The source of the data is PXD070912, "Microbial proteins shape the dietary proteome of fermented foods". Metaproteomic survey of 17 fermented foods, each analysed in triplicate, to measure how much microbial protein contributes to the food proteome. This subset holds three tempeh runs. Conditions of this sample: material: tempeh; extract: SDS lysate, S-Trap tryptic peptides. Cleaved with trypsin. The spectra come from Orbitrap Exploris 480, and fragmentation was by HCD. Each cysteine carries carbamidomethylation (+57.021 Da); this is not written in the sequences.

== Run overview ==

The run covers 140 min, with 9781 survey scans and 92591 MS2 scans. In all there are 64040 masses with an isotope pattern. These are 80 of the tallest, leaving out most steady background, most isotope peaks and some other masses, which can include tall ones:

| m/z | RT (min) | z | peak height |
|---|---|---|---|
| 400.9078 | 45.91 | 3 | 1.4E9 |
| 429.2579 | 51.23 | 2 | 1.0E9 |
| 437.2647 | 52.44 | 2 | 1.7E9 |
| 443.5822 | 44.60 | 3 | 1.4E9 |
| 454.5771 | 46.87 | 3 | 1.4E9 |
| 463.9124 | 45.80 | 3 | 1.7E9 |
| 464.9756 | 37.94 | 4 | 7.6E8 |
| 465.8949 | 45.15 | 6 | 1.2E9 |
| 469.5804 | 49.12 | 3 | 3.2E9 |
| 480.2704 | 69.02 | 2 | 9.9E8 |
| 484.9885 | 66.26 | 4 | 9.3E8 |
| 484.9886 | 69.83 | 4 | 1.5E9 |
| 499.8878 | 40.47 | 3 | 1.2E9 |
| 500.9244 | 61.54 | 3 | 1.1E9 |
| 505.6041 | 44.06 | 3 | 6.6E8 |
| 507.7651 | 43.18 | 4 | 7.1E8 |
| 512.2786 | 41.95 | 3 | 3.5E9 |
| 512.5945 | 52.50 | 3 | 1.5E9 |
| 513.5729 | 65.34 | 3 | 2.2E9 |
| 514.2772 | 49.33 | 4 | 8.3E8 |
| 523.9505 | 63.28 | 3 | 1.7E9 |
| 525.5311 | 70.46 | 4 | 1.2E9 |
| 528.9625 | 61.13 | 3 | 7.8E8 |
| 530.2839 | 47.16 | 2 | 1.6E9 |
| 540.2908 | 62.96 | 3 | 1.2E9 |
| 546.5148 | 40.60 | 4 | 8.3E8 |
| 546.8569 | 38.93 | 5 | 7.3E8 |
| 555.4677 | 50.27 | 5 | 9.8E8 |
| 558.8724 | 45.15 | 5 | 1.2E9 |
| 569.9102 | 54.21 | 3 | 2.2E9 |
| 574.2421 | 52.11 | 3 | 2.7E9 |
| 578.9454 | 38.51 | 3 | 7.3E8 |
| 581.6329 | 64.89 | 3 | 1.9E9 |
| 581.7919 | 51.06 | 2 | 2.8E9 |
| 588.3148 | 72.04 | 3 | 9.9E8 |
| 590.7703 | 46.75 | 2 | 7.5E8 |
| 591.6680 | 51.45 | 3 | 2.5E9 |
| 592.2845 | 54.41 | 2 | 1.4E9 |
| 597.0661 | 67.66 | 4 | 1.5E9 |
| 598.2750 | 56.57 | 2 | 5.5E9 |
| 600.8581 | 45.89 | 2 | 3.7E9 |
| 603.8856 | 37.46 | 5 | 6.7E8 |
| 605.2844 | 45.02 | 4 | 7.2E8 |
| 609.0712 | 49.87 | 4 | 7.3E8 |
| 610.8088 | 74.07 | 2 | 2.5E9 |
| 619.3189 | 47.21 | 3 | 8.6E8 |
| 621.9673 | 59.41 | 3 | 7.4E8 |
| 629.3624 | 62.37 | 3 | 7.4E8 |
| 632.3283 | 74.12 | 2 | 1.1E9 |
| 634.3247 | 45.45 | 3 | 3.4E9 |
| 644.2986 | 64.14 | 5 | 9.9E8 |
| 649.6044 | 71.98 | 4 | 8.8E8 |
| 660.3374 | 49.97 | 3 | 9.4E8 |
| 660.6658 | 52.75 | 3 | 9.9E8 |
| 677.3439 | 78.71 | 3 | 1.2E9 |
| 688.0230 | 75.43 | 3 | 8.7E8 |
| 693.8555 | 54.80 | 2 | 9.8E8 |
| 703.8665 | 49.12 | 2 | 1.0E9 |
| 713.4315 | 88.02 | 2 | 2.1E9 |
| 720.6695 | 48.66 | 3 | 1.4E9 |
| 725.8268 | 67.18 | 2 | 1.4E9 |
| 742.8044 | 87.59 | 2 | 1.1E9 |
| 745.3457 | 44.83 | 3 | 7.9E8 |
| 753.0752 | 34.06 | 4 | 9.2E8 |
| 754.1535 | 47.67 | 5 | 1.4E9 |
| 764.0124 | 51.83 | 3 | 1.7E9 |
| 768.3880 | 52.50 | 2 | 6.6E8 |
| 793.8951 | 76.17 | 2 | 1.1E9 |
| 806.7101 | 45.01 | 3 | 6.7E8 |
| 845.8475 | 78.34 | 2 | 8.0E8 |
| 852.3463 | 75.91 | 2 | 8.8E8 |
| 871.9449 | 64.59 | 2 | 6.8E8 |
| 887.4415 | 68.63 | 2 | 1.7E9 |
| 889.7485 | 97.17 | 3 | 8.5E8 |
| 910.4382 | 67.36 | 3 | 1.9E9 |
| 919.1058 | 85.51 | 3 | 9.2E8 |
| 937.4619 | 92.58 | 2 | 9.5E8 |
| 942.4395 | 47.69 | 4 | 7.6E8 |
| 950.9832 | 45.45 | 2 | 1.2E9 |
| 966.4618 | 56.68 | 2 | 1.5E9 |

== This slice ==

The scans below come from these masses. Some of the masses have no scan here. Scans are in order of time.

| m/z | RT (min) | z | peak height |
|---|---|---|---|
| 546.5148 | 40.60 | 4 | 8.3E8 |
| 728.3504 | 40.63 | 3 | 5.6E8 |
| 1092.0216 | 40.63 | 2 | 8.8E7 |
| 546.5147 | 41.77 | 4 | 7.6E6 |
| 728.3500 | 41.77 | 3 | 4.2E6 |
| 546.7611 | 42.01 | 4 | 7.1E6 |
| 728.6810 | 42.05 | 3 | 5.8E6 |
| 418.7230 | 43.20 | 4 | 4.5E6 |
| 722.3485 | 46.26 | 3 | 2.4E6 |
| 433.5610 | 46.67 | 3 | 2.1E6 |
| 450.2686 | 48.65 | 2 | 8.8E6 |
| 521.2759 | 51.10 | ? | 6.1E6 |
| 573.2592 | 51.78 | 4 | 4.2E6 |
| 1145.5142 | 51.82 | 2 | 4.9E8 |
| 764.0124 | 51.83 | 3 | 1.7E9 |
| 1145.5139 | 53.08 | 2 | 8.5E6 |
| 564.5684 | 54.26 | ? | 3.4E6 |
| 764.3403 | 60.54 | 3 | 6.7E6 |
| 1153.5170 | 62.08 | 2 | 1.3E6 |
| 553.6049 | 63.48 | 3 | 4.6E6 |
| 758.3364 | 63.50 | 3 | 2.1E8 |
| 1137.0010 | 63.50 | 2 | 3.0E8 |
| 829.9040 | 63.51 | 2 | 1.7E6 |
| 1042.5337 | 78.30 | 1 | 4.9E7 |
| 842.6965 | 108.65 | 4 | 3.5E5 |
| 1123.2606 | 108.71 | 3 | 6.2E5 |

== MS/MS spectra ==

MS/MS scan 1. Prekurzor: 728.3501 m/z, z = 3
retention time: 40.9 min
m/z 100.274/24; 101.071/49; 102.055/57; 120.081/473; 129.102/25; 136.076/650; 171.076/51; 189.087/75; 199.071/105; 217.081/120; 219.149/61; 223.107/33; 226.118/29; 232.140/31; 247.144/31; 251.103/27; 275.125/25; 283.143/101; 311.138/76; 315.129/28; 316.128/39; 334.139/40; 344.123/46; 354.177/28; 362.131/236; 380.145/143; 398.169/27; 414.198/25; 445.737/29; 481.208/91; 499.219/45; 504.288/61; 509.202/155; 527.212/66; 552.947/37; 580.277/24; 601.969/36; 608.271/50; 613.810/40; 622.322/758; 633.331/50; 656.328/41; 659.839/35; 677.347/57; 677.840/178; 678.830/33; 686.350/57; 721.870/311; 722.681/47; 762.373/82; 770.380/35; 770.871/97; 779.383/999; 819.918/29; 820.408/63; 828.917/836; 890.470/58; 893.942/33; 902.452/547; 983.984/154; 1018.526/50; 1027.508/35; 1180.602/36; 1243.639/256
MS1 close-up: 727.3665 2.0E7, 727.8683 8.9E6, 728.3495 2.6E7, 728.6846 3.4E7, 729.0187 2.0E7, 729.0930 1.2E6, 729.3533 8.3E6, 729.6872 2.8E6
Peak identities: y2 232.140, y5 504.288, y6 633.331, y7 762.373, y8 890.470, y8^2+ 445.737, y9 1018.526, y11 1243.639, y11^2+ 622.322, y12^2+ 686.350, y13^2+ 721.870, y14^2+ 779.383, y15^2+ 828.917, y16^2+ 902.452, y16^3+ 601.969, y17^2+ 983.984, y17^3+ 656.328, y18^2+ 1027.508, b2 217.081, b3 380.145, b4 527.212, y11-17^2+ 613.810, y12-18^2+ 677.347, y12-17^2+ 677.840, y14-18^2+ 770.380, y14-17^2+ 770.871, y15-18^2+ 819.918, y15-17^2+ 820.408, y16-17^2+ 893.942, b2-18 199.071, b3-18 362.131, b4-18 509.202, b5-18 608.271, a1 102.055, a2 189.087, a4 499.219, prec-17^3+ 722.681, internal-FV-28 219.149, internal-SY-28 223.107, internal-QP 226.118, internal-FV 247.144, internal-SY 251.103, internal-YF-28 283.143, internal-YF 311.138, internal-DAQ 315.129, internal-QPQ 354.177, internal-SYF 398.169, internal-VDAQ 414.198, imm Q 101.071, imm F 120.081, imm Y 136.076
Likeliest peptide: ESYFVDAQPQQKEEGSKGR - high, 99%

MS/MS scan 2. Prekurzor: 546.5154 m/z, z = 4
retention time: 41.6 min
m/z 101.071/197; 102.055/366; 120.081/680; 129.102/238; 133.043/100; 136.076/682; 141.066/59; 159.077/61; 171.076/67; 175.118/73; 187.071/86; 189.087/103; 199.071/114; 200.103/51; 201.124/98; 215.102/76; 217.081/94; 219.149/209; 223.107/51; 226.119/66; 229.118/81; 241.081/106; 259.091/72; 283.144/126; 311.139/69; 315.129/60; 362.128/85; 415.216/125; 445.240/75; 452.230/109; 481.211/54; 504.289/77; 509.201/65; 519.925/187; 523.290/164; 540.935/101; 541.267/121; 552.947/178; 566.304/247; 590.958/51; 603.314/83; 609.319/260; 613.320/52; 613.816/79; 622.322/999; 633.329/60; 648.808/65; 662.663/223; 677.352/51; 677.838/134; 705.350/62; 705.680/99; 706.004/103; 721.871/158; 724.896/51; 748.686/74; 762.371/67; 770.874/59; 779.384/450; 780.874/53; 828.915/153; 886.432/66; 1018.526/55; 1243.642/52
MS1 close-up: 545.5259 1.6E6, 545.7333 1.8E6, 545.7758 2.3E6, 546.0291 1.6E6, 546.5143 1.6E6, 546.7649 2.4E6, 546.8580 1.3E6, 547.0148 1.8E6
Same neutral mass as scan 1, at another charge. Recurring here: scan 1's y6, y7, y9, y11, y11^2+, y13^2+, y14^2+ and y15^2+.
Peak identities: y1 175.118, y5 504.289, y6 633.329, y7 762.371, y9 1018.526, y11 1243.642, y11^2+ 622.322, y11^3+ 415.216, y13^2+ 721.871, y14^2+ 779.384, y14^3+ 519.925, y15^2+ 828.915, y15^3+ 552.947, b2 217.081, y11-18^2+ 613.320, y12-18^2+ 677.352, y12-17^2+ 677.838, y14-17^2+ 770.874, b2-18 199.071, b4-18 509.201, a1 102.055, a2 189.087, internal-DA-28 159.077, internal-DA 187.071, internal-AQ 200.103, internal-VD 215.102, internal-QP 226.119, internal-EE-18 241.081, internal-EE 259.091, internal-YF-28 283.144, internal-YF 311.139, internal-DAQ 315.129, imm Q 101.071, imm F 120.081, imm Y 136.076
Likeliest peptide: ESYFVDAQPQQKEEGSKGR - high, 99%

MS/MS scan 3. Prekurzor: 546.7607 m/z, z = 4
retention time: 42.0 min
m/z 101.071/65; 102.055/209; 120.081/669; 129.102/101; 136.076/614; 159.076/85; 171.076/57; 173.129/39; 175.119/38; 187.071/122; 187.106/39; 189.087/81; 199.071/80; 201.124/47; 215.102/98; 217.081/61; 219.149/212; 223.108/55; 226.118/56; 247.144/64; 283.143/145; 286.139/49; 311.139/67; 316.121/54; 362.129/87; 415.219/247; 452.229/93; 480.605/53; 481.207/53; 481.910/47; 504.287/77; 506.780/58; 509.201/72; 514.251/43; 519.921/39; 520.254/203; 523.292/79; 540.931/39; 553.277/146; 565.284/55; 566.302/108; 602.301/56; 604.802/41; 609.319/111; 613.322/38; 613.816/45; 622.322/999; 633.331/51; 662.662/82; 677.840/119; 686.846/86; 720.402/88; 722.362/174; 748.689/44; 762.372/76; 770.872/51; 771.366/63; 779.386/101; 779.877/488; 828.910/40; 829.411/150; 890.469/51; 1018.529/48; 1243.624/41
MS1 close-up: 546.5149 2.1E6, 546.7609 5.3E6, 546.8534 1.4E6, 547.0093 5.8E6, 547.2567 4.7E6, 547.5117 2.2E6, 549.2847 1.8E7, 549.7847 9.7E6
Compared with scan 2, this peptide measures about 0.98 Da heavier. The peaks in common include that scan's b2, y1, y5, y6, y7, y9, y11^2+ and y11^3+. Moved by the same mass, divided by the ion's charge: scan 2's y13^2+ to 722.362, y14^2+ to 779.877, y14^3+ to 520.254, y15^2+ to 829.411, y15^3+ to 553.277.
Peak identities: y1 175.119, y5 504.287, y6 633.331, y7 762.372, y8 890.469, y9 1018.529, y11^2+ 622.322, y11^3+ 415.219, y12^2+ 686.846, y13^2+ 722.362, y13^3+ 481.910, y14^2+ 779.877, y14^3+ 520.254, y15^2+ 829.411, y15^3+ 553.277, y16^3+ 602.301, b2 217.081, y10-17^2+ 565.284, y11-18^2+ 613.322, y11-17^2+ 613.816, y12-18^2+ 677.840, y14-18^2+ 770.872, y14-17^2+ 771.366, b2-18 199.071, b4-18 509.201, a1 102.055, a2 189.087, internal-DA-28 159.076, internal-DA 187.071, internal-VD-28 187.106, internal-VD 215.102, internal-FV-28 219.149, internal-PQ 226.118, internal-FV 247.144, internal-YF-28 283.143, internal-VDA 286.139, internal-YF 311.139, imm Q 101.071, imm F 120.081, imm Y 136.076
Likeliest peptide: ESYFVDAQ[Deamidated]PQQKEEGSKGR - high, 98%

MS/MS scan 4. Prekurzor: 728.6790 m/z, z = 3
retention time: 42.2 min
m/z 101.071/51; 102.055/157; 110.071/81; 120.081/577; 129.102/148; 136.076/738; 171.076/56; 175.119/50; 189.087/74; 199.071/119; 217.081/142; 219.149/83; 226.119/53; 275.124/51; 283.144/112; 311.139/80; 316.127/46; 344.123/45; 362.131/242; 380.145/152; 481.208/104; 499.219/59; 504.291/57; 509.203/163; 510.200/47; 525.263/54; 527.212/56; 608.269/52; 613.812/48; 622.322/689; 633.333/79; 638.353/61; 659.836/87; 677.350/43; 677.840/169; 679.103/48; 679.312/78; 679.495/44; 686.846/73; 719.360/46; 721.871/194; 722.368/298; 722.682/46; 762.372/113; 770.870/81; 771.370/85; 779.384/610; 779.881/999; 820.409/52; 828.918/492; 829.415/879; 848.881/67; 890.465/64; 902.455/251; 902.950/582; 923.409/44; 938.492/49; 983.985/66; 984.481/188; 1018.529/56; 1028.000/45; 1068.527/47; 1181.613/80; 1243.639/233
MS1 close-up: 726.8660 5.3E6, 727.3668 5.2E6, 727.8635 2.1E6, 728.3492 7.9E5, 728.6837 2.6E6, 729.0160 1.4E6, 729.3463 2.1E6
Same neutral mass as scan 3, at another charge and at about the same time. Shared peaks include that scan's y7, y8, y9, y11^2+, y12^2+, y13^2+, y14^2+ and y15^2+.
Peak identities: y1 175.119, y5 504.291, y6 633.333, y7 762.372, y8 890.465, y9 1018.529, y11 1243.639, y11^2+ 622.322, y12^2+ 686.846, y13^2+ 722.368, y14^2+ 779.881, y15^2+ 829.415, y16^2+ 902.950, y17^2+ 984.481, y18^2+ 1028.000, b2 217.081, b3 380.145, b4 527.212, y11-17^2+ 613.812, y12-18^2+ 677.840, y14-18^2+ 770.870, y14-17^2+ 771.370, y15-18^2+ 820.409, b2-18 199.071, b3-18 362.131, b4-18 509.203, b5-18 608.269, a1 102.055, a2 189.087, a4 499.219, prec-18^3+ 722.682, internal-PQ 226.119, internal-YF-28 283.144, internal-YF 311.139, imm Q 101.071, imm F 120.081, imm Y 136.076
Likeliest peptide: ESYFVDAQ[Deamidated]PQQKEEGSKGR - fairly high, 95%

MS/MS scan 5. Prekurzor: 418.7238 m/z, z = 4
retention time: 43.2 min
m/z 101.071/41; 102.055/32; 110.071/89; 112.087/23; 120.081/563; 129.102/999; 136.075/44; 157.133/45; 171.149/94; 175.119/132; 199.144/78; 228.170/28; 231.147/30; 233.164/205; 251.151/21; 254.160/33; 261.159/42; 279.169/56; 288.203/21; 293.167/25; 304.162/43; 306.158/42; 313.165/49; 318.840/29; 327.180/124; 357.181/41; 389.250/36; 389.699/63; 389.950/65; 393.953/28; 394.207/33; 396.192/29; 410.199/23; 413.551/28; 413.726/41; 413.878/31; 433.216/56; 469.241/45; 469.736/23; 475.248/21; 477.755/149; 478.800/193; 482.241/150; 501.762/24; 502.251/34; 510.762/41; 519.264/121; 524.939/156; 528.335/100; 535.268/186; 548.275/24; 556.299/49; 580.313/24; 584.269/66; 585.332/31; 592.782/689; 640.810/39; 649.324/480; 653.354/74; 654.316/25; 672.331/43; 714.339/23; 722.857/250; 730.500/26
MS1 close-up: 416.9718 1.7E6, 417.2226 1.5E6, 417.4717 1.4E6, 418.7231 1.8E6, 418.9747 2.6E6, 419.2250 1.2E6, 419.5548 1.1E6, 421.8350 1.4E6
Peak identities: y1 175.119, y2 306.158, y4 556.299, y6^2+ 413.726, y7^2+ 477.755, y7^3+ 318.840, y8^2+ 535.268, y8^3+ 357.181, y9^2+ 592.782, y10^2+ 649.324, y10^3+ 433.216, y11^2+ 722.857, y11^3+ 482.241, y12^3+ 524.939, y12^4+ 393.953, b2 228.170, y7-17^2+ 469.241, y9-17^2+ 584.269, y10-17^2+ 640.810, y11-17^2+ 714.339, b5-18 585.332, internal-FL-28 233.164, internal-HI 251.151, internal-FL 261.159, imm Q 101.071, imm H 110.071, imm R-17 112.087, imm F 120.081, y12^4+ iso1 394.207
Likeliest peptide: VKFLDDQNRHIMR - high, 99%

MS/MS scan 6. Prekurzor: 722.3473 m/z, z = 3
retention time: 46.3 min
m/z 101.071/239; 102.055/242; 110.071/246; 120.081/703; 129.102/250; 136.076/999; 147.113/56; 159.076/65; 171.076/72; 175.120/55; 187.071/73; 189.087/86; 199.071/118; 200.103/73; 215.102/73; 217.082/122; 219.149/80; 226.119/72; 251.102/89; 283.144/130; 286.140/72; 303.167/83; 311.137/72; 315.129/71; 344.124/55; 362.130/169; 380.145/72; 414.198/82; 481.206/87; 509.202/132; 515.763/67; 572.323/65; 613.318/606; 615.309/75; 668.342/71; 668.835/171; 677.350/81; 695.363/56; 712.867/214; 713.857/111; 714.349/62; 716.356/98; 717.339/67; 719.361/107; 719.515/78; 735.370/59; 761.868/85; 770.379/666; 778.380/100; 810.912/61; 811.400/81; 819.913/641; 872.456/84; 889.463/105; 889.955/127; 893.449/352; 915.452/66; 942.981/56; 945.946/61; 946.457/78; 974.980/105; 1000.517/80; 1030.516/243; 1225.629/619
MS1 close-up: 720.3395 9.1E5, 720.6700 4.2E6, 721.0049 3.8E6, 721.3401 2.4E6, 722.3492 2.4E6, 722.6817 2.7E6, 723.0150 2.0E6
Peak identities: y1 175.120, y8 872.456, y9 1000.517, y11 1225.629, y11^2+ 613.318, y12^2+ 677.350, y13^2+ 712.867, y14^2+ 770.379, y15^2+ 819.913, y16^2+ 893.449, y17^2+ 974.980, b2 217.082, b3 380.145, y12-18^2+ 668.342, y12-17^2+ 668.835, y14-17^2+ 761.868, y15-18^2+ 810.912, y15-17^2+ 811.400, b2-18 199.071, b3-18 362.130, b4-18 509.202, a1 102.055, a2 189.087, internal-DA-28 159.076, internal-DA 187.071, internal-AQ 200.103, internal-VD 215.102, internal-QP 226.119, internal-SY 251.102, internal-YF-28 283.144, internal-VDA 286.140, internal-YF 311.137, internal-DAQ 315.129, internal-VDAQ 414.198, imm Q 101.071, imm F 120.081, imm Y 136.076
Likeliest peptide: ESYFVDAQPQQKEEGS[Dehydrated]KGR - low, 40%; or ESYFVDAQPQQKEE[Dehydrated]GSKGR - very low, 25%; or ESYFVDAQPQQKE[Dehydrated]EGSKGR - very low, 25%

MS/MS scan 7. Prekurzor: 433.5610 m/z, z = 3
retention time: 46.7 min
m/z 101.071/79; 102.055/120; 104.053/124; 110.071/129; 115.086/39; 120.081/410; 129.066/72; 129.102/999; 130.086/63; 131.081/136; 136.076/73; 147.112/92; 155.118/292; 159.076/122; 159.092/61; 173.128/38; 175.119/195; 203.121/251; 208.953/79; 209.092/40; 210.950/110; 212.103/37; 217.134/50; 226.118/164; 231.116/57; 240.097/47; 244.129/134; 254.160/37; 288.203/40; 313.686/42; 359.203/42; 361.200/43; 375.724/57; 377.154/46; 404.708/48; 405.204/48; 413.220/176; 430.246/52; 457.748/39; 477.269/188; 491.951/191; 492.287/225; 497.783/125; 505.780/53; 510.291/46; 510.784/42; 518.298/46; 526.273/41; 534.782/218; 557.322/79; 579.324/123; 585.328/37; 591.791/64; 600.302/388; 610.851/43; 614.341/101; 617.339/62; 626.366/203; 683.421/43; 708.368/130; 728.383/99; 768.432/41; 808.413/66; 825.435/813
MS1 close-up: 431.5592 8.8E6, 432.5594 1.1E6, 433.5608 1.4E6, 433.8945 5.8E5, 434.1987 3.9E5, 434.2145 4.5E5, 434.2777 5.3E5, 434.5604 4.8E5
Peak identities: y1 175.119, y2 361.200, y4 557.322, y5 614.341, y6 728.383, y7 825.435, y7^2+ 413.220, y8^2+ 477.269, y9^2+ 534.782, y10^2+ 600.302, b2 231.116, y7-17 808.413, y7-17^2+ 404.708, y9-17^2+ 526.273, y10-17^2+ 591.791, a2 203.121, imm M 104.053, imm W 159.092
Likeliest peptide: VMDKPNGPVWR - high, 99%

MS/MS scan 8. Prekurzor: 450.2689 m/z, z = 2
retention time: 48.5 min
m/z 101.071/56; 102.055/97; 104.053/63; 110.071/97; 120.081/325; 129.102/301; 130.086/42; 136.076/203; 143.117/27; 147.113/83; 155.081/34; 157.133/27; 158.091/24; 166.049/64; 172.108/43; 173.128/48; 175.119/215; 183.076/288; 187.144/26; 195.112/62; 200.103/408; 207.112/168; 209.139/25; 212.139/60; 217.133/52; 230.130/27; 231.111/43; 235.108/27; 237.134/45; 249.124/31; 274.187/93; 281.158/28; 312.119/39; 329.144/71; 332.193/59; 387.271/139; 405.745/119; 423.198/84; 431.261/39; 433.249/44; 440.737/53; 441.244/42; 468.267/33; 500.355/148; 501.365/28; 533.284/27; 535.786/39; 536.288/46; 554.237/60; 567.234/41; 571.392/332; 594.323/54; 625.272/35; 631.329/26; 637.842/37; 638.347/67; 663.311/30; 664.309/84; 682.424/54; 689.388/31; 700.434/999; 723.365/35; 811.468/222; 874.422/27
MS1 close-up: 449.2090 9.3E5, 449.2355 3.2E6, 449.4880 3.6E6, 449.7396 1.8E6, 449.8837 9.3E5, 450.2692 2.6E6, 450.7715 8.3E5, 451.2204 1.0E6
Peak identities: y1 175.119, y2 274.187, y3 387.271, y4 500.355, y5 571.392, y6 700.434, b2 200.103, b3 329.144, y1-17 158.091, y6-18 682.424, y7-17 811.468, y7-18^2+ 405.745, b2-17 183.076, b3-17 312.119, a2 172.108, imm Q 101.071, imm E 102.055
Likeliest peptide: AQEALLVR - high, 99%
Likely interfering peptide: HVADMAEYVGQK/3 at m/z 449.88, with y1 147.113, b2 237.134, y3 332.193, b4 423.198, y4 431.261, b5 554.237, y5 594.323, b6 625.272, y6 723.365

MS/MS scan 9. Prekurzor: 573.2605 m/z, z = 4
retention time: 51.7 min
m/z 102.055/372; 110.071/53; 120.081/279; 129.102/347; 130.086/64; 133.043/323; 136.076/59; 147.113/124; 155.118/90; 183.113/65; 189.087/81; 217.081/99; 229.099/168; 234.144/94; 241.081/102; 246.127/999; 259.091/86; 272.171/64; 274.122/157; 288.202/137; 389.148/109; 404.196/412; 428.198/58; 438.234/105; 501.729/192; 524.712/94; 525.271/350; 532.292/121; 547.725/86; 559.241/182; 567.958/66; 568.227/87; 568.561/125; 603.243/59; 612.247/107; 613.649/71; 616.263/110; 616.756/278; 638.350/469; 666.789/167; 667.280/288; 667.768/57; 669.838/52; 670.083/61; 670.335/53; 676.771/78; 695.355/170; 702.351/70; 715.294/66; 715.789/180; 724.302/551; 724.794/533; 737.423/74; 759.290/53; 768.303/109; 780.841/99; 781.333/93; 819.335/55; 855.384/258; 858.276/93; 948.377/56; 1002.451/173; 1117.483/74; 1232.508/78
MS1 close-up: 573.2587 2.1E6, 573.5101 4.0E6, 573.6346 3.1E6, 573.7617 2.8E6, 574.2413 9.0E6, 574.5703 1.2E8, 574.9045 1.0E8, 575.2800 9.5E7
Peak identities: y1 147.113, y2 234.144, y4 438.234, y5 525.271, y6 638.350, y7 737.423, b9^2+ 547.725, b10^2+ 612.247, b11^2+ 676.771, y1-18 129.102, y1-17 130.086, b7-17 819.335, b8-17 948.377, b10-18^2+ 603.243, b11-18^2+ 667.768, b14-18^2+ 768.303, imm E 102.055, imm H 110.071, imm F 120.081
Likeliest peptide: QGQHQQEEEEEGGSVLSGFSK - fairly high, 90%
Likely interfering peptide: CLDTNDFCYKPCK/3 at m/z 574.24, with b2 274.122, b3 389.148, y3 404.196, y4 532.292, y5 695.355, y6 855.384, y7 1002.451, y8 1117.483

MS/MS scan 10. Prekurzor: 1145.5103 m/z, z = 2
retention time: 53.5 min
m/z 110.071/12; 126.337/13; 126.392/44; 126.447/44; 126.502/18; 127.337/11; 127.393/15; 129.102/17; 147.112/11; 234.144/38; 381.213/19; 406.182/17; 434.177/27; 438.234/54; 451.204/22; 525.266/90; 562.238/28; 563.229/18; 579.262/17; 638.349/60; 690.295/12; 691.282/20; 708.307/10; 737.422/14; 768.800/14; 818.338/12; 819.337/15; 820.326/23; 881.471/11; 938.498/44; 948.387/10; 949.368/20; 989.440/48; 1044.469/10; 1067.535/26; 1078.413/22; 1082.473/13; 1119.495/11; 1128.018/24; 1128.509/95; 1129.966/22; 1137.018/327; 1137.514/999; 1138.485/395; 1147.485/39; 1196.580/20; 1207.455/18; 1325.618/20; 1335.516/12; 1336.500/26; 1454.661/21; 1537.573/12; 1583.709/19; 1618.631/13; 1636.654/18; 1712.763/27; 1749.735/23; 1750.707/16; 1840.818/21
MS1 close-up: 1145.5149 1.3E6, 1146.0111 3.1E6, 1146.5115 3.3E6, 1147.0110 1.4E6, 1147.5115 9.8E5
The same neutral mass as scan 9, at another charge, but 2 min later. Recurring here: that scan's y1, y2, y4, y5, y6 and y7.
Peak identities: y1 147.112, y2 234.144, y3 381.213, y4 438.234, y5 525.266, y6 638.349, y7 737.422, y9 881.471, y10 938.498, y11 1067.535, y12 1196.580, y13 1325.618, y14 1454.661, y15 1583.709, b4 451.204, b5 579.262, y1-18 129.102, b4-17 434.177, b5-17 562.238, b6-17 690.295, b7-17 819.337, b8-17 948.387, b11-17 1335.516, b14-17^2+ 768.800, imm H 110.071
Likeliest peptide: QGQHQQEEEEEGGSVLSGFSK - high, 99%

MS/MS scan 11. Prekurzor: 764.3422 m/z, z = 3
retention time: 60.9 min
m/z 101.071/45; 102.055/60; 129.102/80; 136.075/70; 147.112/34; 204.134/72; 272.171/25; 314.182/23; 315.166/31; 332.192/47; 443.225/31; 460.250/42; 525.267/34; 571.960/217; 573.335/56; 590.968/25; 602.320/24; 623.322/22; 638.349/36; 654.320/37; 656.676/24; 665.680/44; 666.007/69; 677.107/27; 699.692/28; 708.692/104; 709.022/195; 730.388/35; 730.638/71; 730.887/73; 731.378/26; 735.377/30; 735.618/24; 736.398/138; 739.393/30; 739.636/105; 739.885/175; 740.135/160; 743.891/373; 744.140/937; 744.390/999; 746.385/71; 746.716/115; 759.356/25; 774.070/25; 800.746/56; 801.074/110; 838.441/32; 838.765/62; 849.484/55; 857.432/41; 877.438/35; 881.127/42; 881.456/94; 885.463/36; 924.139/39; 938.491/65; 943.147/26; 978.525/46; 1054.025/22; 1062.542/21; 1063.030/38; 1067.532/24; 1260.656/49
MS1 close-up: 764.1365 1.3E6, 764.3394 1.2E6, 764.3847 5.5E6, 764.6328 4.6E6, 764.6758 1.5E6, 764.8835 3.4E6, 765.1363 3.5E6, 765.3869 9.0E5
Peak identities: y1 147.112, y5 525.267, y6 638.349, y10 938.491, y11 1067.532, y1-18 129.102, a1 101.071, imm E 102.055
Likeliest peptide: QGQHQQEEEEEGGSVLSGFSK selected as M+1 - low, 40%; or QGQHQQ[Deamidated]EEEEEGGSVLSGFSK - very low, 15%; or QGQHQ[Deamidated]QEEEEEGGSVLSGFSK - very low, 15%; or QGQ[Deamidated]HQQEEEEEGGSVLSGFSK - very low, 10%

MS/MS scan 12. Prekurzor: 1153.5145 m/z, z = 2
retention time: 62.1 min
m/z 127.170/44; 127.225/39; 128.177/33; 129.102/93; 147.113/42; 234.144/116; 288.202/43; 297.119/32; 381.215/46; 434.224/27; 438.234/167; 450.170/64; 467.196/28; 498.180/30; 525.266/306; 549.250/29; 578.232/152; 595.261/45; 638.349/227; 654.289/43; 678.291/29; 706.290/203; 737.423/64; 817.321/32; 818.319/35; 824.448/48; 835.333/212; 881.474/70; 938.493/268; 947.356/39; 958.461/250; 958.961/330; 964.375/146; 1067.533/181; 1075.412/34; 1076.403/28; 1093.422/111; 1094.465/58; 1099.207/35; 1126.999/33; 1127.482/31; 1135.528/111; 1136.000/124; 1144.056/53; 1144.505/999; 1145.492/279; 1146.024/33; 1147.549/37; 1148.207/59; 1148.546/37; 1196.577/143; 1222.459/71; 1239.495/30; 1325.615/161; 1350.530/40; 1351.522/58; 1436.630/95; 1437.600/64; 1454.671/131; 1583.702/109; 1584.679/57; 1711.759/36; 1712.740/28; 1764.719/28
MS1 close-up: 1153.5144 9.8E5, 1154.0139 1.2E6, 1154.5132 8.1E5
Relative to scan 9, this peptide measures about 16.00 Da heavier. The peaks in common include that scan's y1, y2, y4, y5, y6 and y7.
Peak identities: y1 147.113, y2 234.144, y3 381.215, y4 438.234, y5 525.266, y6 638.349, y7 737.423, y8 824.448, y9 881.474, y10 938.493, y11 1067.533, y12 1196.577, y13 1325.615, y14 1454.671, y15 1583.702, y16 1711.759, b4 467.196, b5 595.261, b10 1239.495, y1-18 129.102, b3-17 297.119, b4-17 450.170, b5-17 578.232, b6-17 706.290, b7-17 835.333, b8-17 964.375, b9-17 1093.422, b10-17 1222.459, b11-18 1350.530, b16-17 1764.719, prec-18^2+ 1144.505, b11-18 iso1 1351.522
Likeliest peptide: QGQH[Oxidation]QQEEEEEGGSVLSGFSK - medium, 75%

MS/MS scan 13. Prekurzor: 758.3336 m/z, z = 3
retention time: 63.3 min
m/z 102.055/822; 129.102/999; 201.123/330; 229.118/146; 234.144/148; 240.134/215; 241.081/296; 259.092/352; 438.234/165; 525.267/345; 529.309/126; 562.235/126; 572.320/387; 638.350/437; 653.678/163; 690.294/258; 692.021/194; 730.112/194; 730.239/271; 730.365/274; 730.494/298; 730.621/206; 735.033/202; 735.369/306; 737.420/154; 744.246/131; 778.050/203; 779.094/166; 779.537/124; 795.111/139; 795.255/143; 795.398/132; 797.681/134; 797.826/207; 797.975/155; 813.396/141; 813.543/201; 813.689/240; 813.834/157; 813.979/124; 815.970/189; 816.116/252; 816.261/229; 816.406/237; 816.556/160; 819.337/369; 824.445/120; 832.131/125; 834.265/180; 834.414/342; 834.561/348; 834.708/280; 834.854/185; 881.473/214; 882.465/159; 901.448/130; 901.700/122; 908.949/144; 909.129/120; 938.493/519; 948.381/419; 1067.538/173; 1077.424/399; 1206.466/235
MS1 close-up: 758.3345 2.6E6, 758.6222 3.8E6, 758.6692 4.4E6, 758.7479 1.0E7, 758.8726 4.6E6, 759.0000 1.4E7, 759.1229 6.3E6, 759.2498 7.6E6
Compared with scan 10, the neutral mass is about 17.03 Da lighter. The peaks in common include scan 10's y2, y4, y5, y6, y7, y9, y10 and y11. Moved by the same mass: that scan's b5 to 562.235.
Peak identities: y2 234.144, y4 438.234, y5 525.267, y6 638.350, y7 737.420, y8 824.445, y9 881.473, y10 938.493, y11 1067.538, b5 562.235, b6 690.294, b7 819.337, b8 948.381, b9 1077.424, b10 1206.466, y1-18 129.102, imm E 102.055
Likeliest peptide: [Gln->pyro-Glu]-QGQHQQEEEEEGGSVLSGFSK - high, 99%

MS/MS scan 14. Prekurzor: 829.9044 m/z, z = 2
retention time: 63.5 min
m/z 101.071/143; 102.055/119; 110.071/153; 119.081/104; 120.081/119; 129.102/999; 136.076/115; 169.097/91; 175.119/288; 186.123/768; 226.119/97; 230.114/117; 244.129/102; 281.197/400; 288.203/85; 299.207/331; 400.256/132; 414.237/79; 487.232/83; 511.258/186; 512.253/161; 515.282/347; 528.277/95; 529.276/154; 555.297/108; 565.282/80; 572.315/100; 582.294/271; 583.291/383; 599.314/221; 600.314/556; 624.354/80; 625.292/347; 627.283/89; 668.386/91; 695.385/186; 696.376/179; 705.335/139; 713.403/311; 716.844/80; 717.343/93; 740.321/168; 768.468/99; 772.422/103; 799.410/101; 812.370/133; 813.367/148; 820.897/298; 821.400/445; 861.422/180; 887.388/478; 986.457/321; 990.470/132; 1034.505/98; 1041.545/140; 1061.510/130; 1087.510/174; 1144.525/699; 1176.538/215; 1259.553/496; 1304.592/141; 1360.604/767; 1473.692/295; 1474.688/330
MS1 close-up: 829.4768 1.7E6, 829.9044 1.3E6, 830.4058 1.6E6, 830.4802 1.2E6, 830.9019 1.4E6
Peak identities: y1 175.119, y5 625.292, y6 740.321, y7 887.388, y8 986.457, y9 1087.510, y10 1144.525, y11 1259.553, y12 1360.604, y13 1473.692, b2 186.123, b3 299.207, b4 400.256, b5 515.282, b8 772.422, b10 1034.505, b2-17 169.097, b3-18 281.197, prec-18^2+ 820.897, imm E 102.055, imm F 120.081, prec-18^2+ iso1 821.400, y13 iso1 1474.688
Likeliest peptide: GKLTDGTVFDSSFER - high, 99%
Likely interfering peptide: AATLQDAEGVACAEVR/2 at m/z 830.90, with b3 244.129, y6 705.335, y8 861.422, y9 990.470, y10 1061.510, y11 1176.538, y12 1304.592

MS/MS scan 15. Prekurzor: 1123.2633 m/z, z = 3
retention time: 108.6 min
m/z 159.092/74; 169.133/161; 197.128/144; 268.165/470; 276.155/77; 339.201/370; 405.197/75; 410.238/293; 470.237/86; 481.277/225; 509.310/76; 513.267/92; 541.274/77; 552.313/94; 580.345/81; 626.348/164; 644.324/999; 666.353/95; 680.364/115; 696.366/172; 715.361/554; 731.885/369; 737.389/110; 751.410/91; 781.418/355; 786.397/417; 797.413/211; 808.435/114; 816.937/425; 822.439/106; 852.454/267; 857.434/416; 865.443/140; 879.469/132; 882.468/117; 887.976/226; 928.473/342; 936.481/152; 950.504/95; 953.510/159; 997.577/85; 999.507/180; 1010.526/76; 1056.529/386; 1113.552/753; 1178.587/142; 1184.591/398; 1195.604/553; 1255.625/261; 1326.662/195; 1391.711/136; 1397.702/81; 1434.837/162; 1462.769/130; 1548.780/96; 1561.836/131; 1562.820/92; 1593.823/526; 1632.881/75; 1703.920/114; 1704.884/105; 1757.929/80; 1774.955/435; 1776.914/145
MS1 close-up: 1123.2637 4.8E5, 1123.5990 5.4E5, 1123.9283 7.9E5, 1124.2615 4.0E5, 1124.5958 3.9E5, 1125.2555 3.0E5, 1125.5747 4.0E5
Peak identities: y2 276.155, y3 405.197, y6 644.324, y7 715.361, y8 786.397, y9 857.434, y10 928.473, y11 999.507, y12 1056.529, y13 1113.552, y14 1184.591, y15 1255.625, y16 1326.662, y17 1397.702, y19 1593.823, y19^2+ 797.413, b5 513.267, b6 626.348, b9 882.468, b10 953.510, b11 1010.526, b14 1195.604, b17 1462.769, b18 1561.836, b19 1632.881, b20 1703.920, b21 1774.955, b7-17 680.364, b9-17 865.443, b10-17 936.481, b14-17 1178.587, b21-17 1757.929, internal-PV-28 169.133, internal-PV 197.128, internal-APV 268.165, internal-APVA 339.201, internal-PVAAA 410.238, internal-PVAAAA 481.277, internal-PVAVAA 509.310
Likeliest peptide: NLGDLIANAAGGGAPVAVAAAPVAAAAGGAAAAAPAAEEK - high, 99%

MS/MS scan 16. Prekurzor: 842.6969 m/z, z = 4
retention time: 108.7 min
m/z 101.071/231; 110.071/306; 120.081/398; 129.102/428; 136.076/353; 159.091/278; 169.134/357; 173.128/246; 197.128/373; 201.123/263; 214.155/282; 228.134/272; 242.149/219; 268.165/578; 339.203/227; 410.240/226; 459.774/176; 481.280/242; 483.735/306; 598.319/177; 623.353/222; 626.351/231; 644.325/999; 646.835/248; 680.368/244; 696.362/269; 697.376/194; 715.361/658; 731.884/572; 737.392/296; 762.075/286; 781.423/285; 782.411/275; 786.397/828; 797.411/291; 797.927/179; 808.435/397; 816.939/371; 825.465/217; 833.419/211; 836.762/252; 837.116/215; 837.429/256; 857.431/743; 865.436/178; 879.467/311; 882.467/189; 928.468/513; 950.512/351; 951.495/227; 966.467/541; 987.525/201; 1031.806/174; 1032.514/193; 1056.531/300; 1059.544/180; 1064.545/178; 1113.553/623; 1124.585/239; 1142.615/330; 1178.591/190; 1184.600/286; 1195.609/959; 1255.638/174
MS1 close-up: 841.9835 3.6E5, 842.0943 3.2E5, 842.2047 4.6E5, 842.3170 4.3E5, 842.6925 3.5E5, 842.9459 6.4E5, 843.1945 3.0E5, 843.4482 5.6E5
The same neutral mass as scan 15, in a different charge state and at about the same time. Recurring here: scan 15's y8, y9, y10, y12, y13, y14, y15 and y19^2+.
Peak identities: y6 644.325, y7 715.361, y8 786.397, y9 857.431, y10 928.468, y12 1056.531, y13 1113.553, y14 1184.600, y15 1255.638, y19^2+ 797.411, b2 228.134, b6 626.351, b7 697.376, b9 882.467, b13 1124.585, b14 1195.609, y1-18 129.102, y28-17^2+ 1142.615, b7-17 680.368, b9-17 865.436, b14-17 1178.591, internal-PV-28 169.134, internal-PV 197.128, internal-AVA 242.149, internal-APV 268.165, internal-APVA 339.203, internal-PVAAA 410.240, internal-PVAAAA 481.280
Likeliest peptide: NLGDLIANAAGGGAPVAVAAAPVAAAAGGAAAAAPAAEEK - fairly high, 90%

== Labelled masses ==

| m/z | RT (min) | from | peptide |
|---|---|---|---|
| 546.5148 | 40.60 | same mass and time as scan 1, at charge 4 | ESYFVDAQPQQKEEGSKGR |
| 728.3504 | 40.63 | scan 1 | ESYFVDAQPQQKEEGSKGR |
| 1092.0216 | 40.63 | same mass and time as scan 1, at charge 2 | ESYFVDAQPQQKEEGSKGR |
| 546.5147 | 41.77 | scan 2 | ESYFVDAQPQQKEEGSKGR |
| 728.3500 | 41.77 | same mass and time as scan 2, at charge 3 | ESYFVDAQPQQKEEGSKGR |
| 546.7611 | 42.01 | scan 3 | ESYFVDAQ[Deamidated]PQQKEEGSKGR |
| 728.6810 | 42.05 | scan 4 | ESYFVDAQ[Deamidated]PQQKEEGSKGR |
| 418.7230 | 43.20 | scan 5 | VKFLDDQNRHIMR |
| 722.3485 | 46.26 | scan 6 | ESYFVDAQPQQKEEGS[Dehydrated]KGR (site uncertain) |
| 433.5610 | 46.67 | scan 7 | VMDKPNGPVWR |
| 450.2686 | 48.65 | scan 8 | AQEALLVR |
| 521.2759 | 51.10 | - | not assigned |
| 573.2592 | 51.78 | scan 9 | QGQHQQEEEEEGGSVLSGFSK |
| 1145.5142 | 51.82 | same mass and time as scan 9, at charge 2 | QGQHQQEEEEEGGSVLSGFSK |
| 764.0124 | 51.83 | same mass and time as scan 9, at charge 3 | QGQHQQEEEEEGGSVLSGFSK |
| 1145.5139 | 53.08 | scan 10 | QGQHQQEEEEEGGSVLSGFSK |
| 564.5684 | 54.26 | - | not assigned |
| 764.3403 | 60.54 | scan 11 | QGQHQQEEEEEGGSVLSGFSK selected as M+1 (only a guess) |
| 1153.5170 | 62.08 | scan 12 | QGQH[Oxidation]QQEEEEEGGSVLSGFSK (uncertain) |
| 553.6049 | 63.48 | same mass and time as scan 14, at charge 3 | GKLTDGTVFDSSFER |
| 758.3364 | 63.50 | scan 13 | [Gln->pyro-Glu]-QGQHQQEEEEEGGSVLSGFSK |
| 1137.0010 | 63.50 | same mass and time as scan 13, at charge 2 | [Gln->pyro-Glu]-QGQHQQEEEEEGGSVLSGFSK |
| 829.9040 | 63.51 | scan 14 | GKLTDGTVFDSSFER |
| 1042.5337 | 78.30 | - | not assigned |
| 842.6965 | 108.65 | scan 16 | NLGDLIANAAGGGAPVAVAAAPVAAAAGGAAAAAPAAEEK |
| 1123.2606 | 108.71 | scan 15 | NLGDLIANAAGGGAPVAVAAAPVAAAAGGAAAAAPAAEEK |